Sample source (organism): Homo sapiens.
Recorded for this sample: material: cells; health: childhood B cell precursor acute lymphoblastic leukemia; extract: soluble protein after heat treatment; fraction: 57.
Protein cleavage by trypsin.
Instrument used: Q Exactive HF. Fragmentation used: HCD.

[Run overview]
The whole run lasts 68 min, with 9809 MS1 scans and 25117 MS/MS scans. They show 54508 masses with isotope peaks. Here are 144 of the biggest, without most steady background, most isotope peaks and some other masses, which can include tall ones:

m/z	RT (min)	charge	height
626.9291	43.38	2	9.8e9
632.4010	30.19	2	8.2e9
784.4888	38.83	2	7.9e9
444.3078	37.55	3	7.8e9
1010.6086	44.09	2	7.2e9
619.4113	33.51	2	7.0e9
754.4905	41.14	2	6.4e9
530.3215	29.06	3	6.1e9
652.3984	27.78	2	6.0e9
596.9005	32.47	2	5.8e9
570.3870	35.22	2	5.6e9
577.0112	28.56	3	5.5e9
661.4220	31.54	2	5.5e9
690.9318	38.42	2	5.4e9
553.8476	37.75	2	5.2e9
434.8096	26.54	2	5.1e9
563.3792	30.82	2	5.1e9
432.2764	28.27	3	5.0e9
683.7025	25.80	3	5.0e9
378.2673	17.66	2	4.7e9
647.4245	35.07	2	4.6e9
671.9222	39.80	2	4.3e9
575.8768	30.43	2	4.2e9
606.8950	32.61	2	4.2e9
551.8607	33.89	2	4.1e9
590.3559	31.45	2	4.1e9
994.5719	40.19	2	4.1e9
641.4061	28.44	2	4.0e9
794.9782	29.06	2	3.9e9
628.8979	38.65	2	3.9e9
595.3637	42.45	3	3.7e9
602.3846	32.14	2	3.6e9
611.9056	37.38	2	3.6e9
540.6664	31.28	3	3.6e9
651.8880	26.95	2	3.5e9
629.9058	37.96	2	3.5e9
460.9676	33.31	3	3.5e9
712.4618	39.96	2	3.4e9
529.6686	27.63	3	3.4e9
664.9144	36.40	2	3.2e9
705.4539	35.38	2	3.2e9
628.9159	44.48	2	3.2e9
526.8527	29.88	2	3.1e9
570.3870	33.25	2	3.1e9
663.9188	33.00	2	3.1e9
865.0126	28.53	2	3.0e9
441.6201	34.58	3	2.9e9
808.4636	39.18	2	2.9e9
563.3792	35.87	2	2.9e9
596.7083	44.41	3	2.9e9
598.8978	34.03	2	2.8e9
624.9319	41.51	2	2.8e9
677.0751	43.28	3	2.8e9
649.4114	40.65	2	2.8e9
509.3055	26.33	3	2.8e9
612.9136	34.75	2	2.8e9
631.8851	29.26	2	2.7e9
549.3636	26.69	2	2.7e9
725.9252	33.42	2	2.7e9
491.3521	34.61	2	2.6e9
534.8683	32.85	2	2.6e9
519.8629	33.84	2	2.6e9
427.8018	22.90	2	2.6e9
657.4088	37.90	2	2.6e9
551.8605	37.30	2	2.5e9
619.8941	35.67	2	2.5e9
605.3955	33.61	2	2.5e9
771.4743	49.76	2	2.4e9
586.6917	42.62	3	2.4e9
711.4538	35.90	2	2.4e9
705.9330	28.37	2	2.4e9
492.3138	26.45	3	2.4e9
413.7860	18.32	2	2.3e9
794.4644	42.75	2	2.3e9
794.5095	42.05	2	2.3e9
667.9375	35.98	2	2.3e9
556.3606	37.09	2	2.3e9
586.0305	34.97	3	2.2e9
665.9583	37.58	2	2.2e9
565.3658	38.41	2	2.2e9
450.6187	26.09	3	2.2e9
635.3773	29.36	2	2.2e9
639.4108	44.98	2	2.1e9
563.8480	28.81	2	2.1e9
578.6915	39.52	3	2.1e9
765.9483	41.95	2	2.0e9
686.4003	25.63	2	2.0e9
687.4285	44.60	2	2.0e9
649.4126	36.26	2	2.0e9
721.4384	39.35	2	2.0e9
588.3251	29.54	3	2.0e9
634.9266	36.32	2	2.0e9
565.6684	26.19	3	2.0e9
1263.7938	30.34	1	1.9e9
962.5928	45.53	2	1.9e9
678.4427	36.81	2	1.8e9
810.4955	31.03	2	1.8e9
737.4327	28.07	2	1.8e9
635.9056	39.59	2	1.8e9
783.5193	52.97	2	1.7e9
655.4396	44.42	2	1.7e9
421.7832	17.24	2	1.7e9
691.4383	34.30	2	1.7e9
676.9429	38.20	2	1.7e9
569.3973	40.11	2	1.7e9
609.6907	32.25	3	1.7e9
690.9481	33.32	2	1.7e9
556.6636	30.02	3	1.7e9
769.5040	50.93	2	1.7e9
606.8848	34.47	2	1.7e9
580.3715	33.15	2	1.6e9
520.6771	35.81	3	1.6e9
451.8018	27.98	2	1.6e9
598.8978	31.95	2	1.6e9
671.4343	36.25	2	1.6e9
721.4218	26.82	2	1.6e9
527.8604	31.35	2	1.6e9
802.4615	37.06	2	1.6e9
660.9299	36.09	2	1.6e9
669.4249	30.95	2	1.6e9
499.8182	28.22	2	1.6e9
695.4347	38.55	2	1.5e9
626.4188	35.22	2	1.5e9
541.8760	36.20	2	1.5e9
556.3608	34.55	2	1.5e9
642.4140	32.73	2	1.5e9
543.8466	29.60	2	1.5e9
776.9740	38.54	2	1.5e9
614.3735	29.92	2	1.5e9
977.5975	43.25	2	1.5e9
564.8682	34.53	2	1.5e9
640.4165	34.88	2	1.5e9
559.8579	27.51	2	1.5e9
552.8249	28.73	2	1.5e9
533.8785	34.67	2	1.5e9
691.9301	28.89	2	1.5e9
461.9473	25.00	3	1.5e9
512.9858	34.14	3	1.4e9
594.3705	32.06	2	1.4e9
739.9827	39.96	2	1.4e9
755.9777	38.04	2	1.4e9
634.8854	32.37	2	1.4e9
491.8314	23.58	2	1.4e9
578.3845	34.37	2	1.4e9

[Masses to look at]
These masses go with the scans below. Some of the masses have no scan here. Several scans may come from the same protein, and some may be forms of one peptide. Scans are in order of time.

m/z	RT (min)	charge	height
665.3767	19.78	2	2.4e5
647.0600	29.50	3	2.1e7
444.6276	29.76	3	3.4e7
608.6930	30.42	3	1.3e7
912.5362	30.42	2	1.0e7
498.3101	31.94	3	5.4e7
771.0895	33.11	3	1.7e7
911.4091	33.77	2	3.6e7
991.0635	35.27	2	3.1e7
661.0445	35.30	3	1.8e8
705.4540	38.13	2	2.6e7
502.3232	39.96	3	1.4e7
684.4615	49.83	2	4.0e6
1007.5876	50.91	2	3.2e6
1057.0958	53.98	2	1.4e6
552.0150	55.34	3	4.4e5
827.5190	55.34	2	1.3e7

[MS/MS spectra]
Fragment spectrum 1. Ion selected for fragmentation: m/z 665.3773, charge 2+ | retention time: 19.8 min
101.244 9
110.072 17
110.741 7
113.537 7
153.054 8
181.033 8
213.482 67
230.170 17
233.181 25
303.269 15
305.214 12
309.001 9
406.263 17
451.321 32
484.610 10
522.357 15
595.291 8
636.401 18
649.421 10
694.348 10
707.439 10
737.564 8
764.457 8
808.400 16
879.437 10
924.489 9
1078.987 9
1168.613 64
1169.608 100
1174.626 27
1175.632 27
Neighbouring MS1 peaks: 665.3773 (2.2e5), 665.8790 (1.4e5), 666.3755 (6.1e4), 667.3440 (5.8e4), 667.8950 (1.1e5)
Peptide: [TMTpro]-TC[Carbamidomethyl]GANAK[TMTpro], probability 99%
From: Barrier-to-autointegration factor (BANF1, O75531)
What each peak is: 451.321 [y1], 522.357 [y2], 636.401 [y3], 707.439 [y4], 764.457 [y5], 924.489 [y6], 406.263 [b1], 694.348 [b4], 808.400 [b5], 879.437 [b6], 305.214 [cleaved tag]

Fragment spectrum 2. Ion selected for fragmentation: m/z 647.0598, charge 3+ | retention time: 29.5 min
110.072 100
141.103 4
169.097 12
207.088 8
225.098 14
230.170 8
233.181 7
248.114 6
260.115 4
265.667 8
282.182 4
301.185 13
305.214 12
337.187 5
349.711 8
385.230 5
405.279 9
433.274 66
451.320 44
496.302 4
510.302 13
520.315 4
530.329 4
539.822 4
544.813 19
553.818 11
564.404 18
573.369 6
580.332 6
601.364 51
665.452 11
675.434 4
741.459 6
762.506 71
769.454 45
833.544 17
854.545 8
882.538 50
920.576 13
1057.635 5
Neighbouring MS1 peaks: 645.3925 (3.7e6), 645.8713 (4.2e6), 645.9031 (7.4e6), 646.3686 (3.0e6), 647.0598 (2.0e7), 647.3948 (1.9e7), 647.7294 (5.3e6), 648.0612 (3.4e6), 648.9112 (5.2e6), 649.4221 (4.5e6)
Peptide: [TMTpro]-QPAPAIHSAPTIK[TMTpro], probability 99%
From: HEAT repeat-containing protein 5B (HEATR5B, Q9P2D3)
What each peak is: 451.320 [y1], 564.404 [y2], 665.452 [y3], 762.506 [y4], 833.544 [y5], 920.576 [y6], 1057.635 [y7], 433.274 [b1], 530.329 [b2], 601.364 [b3], 769.454 [b5], 882.538 [b6], 510.302 [b7++], 553.818 [b8++], 520.315 [y7-H2O++], 544.813 [b8-H2O++], 580.332 [b9-H2O++], 405.279 [a1], 573.369 [a3], 741.459 [a5], 854.545 [a6], 141.103 [internal PA-CO], 169.097 [internal PA], 207.088 [internal HS-H2O], 225.098 [internal HS], 282.182 [internal PAI], 337.187 [internal PAPA], 110.072 [imm(H)], 305.214 [cleaved tag]

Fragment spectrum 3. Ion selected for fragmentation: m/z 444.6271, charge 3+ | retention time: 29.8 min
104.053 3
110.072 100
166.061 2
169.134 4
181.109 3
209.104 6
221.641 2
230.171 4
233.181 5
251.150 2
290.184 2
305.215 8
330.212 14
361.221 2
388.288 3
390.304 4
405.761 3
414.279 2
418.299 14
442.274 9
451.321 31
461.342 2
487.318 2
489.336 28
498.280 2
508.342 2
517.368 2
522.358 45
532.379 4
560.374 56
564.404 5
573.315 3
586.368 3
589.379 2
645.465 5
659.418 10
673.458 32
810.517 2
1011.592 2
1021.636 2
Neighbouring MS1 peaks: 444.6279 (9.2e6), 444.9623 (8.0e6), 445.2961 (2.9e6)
Peptide: [TMTpro]-LAALHAK[TMTpro], probability 99%
From: Coiled-coil and C2 domain-containing protein 1A (CC2D1A, Q6P1N0)
What each peak is: 451.321 [y1], 522.358 [y2], 659.418 [y3], 330.212 [y3++], 418.299 [b1], 489.336 [b2], 560.374 [b3], 673.458 [b4], 810.517 [b5], 405.761 [b5++], 390.304 [a1], 461.342 [a2], 532.379 [a3], 645.465 [a4], 181.109 [internal HA-CO], 209.104 [internal HA], 251.150 [internal LH], 110.072 [imm(H)], 305.215 [cleaved tag]

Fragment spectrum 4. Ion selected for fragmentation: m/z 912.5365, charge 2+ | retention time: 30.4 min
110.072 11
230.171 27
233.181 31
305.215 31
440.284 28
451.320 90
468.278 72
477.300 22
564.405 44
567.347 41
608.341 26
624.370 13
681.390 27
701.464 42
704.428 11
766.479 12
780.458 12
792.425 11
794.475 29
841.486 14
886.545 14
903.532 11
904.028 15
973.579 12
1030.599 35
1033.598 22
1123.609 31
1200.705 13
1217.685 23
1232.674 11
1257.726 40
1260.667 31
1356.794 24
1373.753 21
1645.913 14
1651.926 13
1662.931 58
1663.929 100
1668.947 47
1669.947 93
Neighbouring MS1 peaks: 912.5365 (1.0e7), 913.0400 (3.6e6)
Peptide: [TMTpro]-YVGGIGSGQHLK[TMTpro], probability 99%
From: HEAT repeat-containing protein 5B (HEATR5B, Q9P2D3)
What each peak is: 451.320 [y1], 564.405 [y2], 701.464 [y3], 886.545 [y5], 973.579 [y6], 1030.599 [y7], 1200.705 [y9], 1257.726 [y10], 1356.794 [y11], 468.278 [b1], 567.347 [b2], 624.370 [b3], 681.390 [b4], 794.475 [b5], 1123.609 [b9], 1260.667 [b10], 1373.753 [b11], 440.284 [a1], 766.479 [a5], 1232.674 [a10], 903.532 [precursor-H2O++], 904.028 [precursor-NH3++], 110.072 [imm(H)], 305.215 [cleaved tag]

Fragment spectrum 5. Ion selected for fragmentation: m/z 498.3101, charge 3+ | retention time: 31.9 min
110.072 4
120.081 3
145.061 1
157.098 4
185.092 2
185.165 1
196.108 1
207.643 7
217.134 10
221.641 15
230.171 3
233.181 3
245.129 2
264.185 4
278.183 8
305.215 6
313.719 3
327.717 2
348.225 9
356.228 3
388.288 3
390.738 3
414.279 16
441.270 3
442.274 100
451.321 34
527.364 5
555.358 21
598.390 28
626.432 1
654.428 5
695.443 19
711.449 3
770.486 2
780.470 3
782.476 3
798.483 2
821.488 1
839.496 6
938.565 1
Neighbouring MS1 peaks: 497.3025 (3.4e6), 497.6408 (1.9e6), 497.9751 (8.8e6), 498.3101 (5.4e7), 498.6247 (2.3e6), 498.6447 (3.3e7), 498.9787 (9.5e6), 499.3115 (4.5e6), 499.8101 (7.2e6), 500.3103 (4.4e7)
Peptide: [TMTpro]-HIVGSPFK[TMTpro], probability 99%
From: Filamin-B (FLNB, O75369) (or a close relative)
What each peak is: 451.321 [y1], 598.390 [y2], 695.443 [y3], 348.225 [y3++], 782.476 [y4], 839.496 [y5], 938.565 [y6], 442.274 [b1], 221.641 [b1++], 555.358 [b2], 278.183 [b2++], 654.428 [b3], 327.717 [b3++], 711.449 [b4], 356.228 [b4++], 798.483 [b5], 821.488 [y5-H2O], 780.470 [b5-H2O], 390.738 [b5-H2O++], 414.279 [a1], 527.364 [a2], 626.432 [a3], 770.486 [a5], 145.061 [internal GS], 157.098 [internal VG], 185.092 [internal SP], 217.134 [internal PF-CO], 245.129 [internal PF], 110.072 [imm(H)], 120.081 [imm(F)], 305.215 [cleaved tag]

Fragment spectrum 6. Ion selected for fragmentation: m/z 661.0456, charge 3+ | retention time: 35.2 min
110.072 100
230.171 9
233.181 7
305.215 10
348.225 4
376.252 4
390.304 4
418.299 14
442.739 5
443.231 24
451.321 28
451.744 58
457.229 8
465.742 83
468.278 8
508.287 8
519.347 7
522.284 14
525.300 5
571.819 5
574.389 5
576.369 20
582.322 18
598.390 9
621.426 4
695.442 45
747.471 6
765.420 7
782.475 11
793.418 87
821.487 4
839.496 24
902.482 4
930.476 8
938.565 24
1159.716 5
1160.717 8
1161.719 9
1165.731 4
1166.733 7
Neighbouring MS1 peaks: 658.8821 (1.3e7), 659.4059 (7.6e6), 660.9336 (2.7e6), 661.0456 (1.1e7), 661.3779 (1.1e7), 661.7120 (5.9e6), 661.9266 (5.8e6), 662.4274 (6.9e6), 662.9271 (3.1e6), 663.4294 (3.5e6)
Relative to scan 5, the neutral mass is about 488.21 Da heavier. The peaks in common include that scan's y1, y2, y3, y3++, y4, y5 and y6. Moved by the same mass, divided by the ion's charge: that scan's b1 to 930.476 (b6 here), b1++ to 465.742 (b6++ here), b2++ to 522.284 (b7++ here), b3++ to 571.819 (b8++ here).
Peptide: [TMTpro]-YGGPNHIVGSPFK[TMTpro], probability 99%
From: Filamin-B (FLNB, O75369)
What each peak is: 451.321 [y1], 598.390 [y2], 695.442 [y3], 348.225 [y3++], 782.475 [y4], 839.496 [y5], 938.565 [y6], 468.278 [b1], 525.300 [b2], 582.322 [b3], 793.418 [b5], 930.476 [b6], 465.742 [b6++], 522.284 [b7++], 571.819 [b8++], 821.487 [y5-H2O], 457.229 [b6-NH3++], 765.420 [a5], 902.482 [a6], 110.072 [imm(H)], 305.215 [cleaved tag]

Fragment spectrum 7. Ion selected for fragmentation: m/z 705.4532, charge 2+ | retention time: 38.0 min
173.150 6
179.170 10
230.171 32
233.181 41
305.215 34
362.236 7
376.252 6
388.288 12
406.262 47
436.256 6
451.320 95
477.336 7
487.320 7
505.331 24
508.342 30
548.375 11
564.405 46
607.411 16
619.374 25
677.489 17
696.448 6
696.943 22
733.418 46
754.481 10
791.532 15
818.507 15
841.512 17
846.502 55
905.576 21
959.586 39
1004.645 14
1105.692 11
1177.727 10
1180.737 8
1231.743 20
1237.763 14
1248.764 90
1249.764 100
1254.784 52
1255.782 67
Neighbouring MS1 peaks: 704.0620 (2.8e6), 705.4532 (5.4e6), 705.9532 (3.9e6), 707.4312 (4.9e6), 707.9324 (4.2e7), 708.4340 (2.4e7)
Peptide: [TMTpro]-TVNNLLK[TMTpro], probability 99%
From: HEAT repeat-containing protein 5B (HEATR5B, Q9P2D3) (or a close relative)
What each peak is: 451.320 [y1], 564.405 [y2], 677.489 [y3], 791.532 [y4], 905.576 [y5], 1004.645 [y6], 406.262 [b1], 505.331 [b2], 619.374 [b3], 733.418 [b4], 846.502 [b5], 959.586 [b6], 487.320 [b2-H2O], 477.336 [a2], 818.507 [a5], 696.448 [precursor-H2O++], 696.943 [precursor-NH3++], 305.215 [cleaved tag]

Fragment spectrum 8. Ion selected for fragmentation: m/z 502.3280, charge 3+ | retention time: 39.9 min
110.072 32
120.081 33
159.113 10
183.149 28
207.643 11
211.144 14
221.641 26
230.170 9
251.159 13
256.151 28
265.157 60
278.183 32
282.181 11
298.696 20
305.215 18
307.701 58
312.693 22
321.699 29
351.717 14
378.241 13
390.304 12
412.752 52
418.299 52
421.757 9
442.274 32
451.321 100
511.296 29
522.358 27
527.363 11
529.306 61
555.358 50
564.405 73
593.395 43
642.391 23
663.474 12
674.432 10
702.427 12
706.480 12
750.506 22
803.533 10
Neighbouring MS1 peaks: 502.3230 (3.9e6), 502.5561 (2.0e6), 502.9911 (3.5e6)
Peptide: [TMTpro]-HSILSVLK[TMTpro], probability 99%
From: NAD(P)H-hydrate epimerase (NAXE, Q8NCW5)
What each peak is: 451.321 [y1], 564.405 [y2], 663.474 [y3], 750.506 [y4], 442.274 [b1], 221.641 [b1++], 529.306 [b2], 265.157 [b2++], 642.391 [b3], 321.699 [b3++], 378.241 [b4++], 421.757 [b5++], 511.296 [b2-H2O], 256.151 [b2-H2O++], 312.693 [b3-H2O++], 412.752 [b5-H2O++], 110.072 [imm(H)], 305.215 [cleaved tag]

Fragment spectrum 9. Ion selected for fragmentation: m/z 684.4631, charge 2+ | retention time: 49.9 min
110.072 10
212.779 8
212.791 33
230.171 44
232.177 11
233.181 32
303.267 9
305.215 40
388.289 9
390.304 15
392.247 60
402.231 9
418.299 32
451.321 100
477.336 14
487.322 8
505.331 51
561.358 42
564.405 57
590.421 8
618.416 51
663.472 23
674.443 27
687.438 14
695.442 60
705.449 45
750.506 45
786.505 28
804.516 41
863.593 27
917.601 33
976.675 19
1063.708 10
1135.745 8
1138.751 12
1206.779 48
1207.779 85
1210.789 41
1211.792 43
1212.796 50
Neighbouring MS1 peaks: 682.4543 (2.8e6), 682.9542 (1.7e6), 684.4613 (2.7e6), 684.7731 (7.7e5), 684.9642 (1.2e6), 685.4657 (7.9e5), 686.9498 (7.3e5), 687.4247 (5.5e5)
Relative to scan 8, this peptide measures about 137.05 Da lighter. Recurring here: scan 8's y1, y2, y3 and y4. Shifted by that mass: that scan's b2 to 392.247 (b1 here), b3 to 505.331 (b2 here).
Peptide: [TMTpro]-SILSVLK[TMTpro], probability 99%
From: NAD(P)H-hydrate epimerase (NAXE, Q8NCW5) (or a close relative)
What each peak is: 451.321 [y1], 564.405 [y2], 663.472 [y3], 750.506 [y4], 863.593 [y5], 976.675 [y6], 392.247 [b1], 505.331 [b2], 618.416 [b3], 705.449 [b4], 804.516 [b5], 917.601 [b6], 487.322 [b2-H2O], 687.438 [b4-H2O], 786.505 [b5-H2O], 477.336 [a2], 590.421 [a3], 305.215 [cleaved tag]

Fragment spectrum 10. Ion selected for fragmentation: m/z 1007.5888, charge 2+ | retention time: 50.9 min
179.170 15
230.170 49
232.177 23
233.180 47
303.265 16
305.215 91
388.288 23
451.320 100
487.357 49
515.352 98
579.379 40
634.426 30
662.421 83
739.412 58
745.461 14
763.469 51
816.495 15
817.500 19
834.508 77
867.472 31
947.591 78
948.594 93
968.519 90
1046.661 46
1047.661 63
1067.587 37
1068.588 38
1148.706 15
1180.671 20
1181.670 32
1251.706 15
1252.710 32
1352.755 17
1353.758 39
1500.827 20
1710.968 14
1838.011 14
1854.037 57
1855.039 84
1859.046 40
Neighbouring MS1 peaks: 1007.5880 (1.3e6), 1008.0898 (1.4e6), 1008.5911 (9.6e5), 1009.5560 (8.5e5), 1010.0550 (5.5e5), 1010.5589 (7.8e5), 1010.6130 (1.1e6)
Peptide: [TMTpro]-PLFTALVTQC[Carbamidomethyl]QK[TMTpro], probability 99%
From: NAD(P)H-hydrate epimerase (NAXE, Q8NCW5)
What each peak is: 451.320 [y1], 579.379 [y2], 739.412 [y3], 867.472 [y4], 968.519 [y5], 1067.587 [y6], 1180.671 [y7], 1251.706 [y8], 1352.755 [y9], 515.352 [b2], 662.421 [b3], 763.469 [b4], 834.508 [b5], 947.591 [b6], 1046.661 [b7], 745.461 [b4-H2O], 816.495 [b5-H2O], 487.357 [a2], 634.426 [a3], 305.215 [cleaved tag], 948.594 [b6 M+1], 1068.588 [y6 M+1]

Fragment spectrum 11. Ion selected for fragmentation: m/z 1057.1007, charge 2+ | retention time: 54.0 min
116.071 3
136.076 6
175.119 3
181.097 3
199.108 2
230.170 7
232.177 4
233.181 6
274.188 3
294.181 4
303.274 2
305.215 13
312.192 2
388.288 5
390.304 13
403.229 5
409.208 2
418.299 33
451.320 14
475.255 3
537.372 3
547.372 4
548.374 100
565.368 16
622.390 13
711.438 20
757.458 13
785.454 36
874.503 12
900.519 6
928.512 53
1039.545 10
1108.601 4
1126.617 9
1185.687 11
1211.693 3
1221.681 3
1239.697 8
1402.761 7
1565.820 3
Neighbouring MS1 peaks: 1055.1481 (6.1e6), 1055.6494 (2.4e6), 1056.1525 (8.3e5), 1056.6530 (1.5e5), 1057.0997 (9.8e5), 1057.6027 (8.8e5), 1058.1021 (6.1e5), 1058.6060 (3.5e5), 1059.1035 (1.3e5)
Peptide: [TMTpro]-LFGYE[Methyl]PTIYYPK[TMTpro], probability 90%
From: NAD(P)H-hydrate epimerase (NAXE, Q8NCW5)
What each peak is: 451.320 [y1], 548.374 [y2], 711.438 [y3], 874.503 [y4], 1185.687 [y7], 418.299 [b1], 565.368 [b2], 622.390 [b3], 785.454 [b4], 928.512 [b5], 1126.617 [b7], 1239.697 [b8], 1402.761 [b9], 1565.820 [b10], 1108.601 [b7-H2O], 1221.681 [b8-H2O], 390.304 [a1], 537.372 [a2], 757.458 [a4], 900.519 [a5], 181.097 [internal PT-H2O], 199.108 [internal PT], 294.181 [internal PTI-H2O], 312.192 [internal PTI], 475.255 [internal PTIY], 136.076 [imm(Y)], 305.215 [cleaved tag]

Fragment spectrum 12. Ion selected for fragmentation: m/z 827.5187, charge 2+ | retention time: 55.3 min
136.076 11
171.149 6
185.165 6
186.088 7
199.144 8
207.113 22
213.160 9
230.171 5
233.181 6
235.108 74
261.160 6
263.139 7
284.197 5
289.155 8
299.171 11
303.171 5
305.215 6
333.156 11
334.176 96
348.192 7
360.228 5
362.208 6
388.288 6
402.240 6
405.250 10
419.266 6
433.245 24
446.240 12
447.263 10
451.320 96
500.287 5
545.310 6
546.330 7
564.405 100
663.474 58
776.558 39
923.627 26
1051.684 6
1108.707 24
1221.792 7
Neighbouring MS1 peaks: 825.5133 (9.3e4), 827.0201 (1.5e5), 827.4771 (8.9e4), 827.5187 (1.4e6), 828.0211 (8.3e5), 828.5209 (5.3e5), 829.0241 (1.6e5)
Peptide: AYVVLGQFLVLK[TMTpro], probability 99%
From: Barrier-to-autointegration factor (BANF1, O75531)
What each peak is: 451.320 [y1], 564.405 [y2], 663.474 [y3], 776.558 [y4], 923.627 [y5], 1051.684 [y6], 1108.707 [y7], 1221.792 [y8], 235.108 [b2], 334.176 [b3], 433.245 [b4], 546.330 [b5], 207.113 [a2], 405.250 [a4], 171.149 [internal VV-CO], 185.165 [internal VL-CO], 186.088 [internal GQ], 199.144 [internal VV], 213.160 [internal VL], 261.160 [internal FL], 263.139 [internal YV], 299.171 [internal LGQ], 333.156 [internal GQF], 360.228 [internal FLV], 362.208 [internal YVV], 446.240 [internal LGQF], 136.076 [imm(Y)], 305.215 [cleaved tag]

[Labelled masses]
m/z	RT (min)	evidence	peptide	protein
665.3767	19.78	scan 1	[TMTpro]-TC[Carbamidomethyl]GANAK[TMTpro]	BANF1
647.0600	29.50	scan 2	[TMTpro]-QPAPAIHSAPTIK[TMTpro]	HEATR5B
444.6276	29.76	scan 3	[TMTpro]-LAALHAK[TMTpro]	CC2D1A
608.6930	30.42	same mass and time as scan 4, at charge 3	[TMTpro]-YVGGIGSGQHLK[TMTpro]	HEATR5B
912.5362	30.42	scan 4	[TMTpro]-YVGGIGSGQHLK[TMTpro]	HEATR5B
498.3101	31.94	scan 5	[TMTpro]-HIVGSPFK[TMTpro]	FLNB (or a close relative)
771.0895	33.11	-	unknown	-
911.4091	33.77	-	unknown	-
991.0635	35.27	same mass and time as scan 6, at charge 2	[TMTpro]-YGGPNHIVGSPFK[TMTpro]	FLNB
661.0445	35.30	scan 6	[TMTpro]-YGGPNHIVGSPFK[TMTpro]	FLNB
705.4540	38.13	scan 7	[TMTpro]-TVNNLLK[TMTpro]	HEATR5B (or a close relative)
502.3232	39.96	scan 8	[TMTpro]-HSILSVLK[TMTpro]	NAXE
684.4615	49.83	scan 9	[TMTpro]-SILSVLK[TMTpro]	NAXE (or a close relative)
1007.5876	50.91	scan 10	[TMTpro]-PLFTALVTQC[Carbamidomethyl]QK[TMTpro]	NAXE
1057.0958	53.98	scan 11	[TMTpro]-LFGYE[Methyl]PTIYYPK[TMTpro]	NAXE
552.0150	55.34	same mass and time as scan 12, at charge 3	AYVVLGQFLVLK[TMTpro]	BANF1
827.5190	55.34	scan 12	AYVVLGQFLVLK[TMTpro]	BANF1

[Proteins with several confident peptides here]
- Scans 1 and 12: 2 peptides of Barrier-to-autointegration factor (BANF1, O75531). These scans cover residues 42-53 and 66-72 of its 89 residues.
- Scans 2, 4 and 7: 3 peptides of HEAT repeat-containing protein 5B (HEATR5B, Q9P2D3). These scans cover residues 137-143, 922-933 and 2053-2065 of its 2071 residues. 1 of the peptides could also come from a close relative.
- Scans 5 and 6: 2 peptides of Filamin-B (FLNB, O75369). These scans cover residues 2456-2468 of its 2602 residues. 1 of the peptides could also come from a close relative.
- Scans 8, 9, 10 and 11: 4 peptides of NAD(P)H-hydrate epimerase (NAXE, Q8NCW5). These scans cover residues 133-144, 149-160 and 201-208 of its 288 residues. 1 of the peptides could also come from a close relative.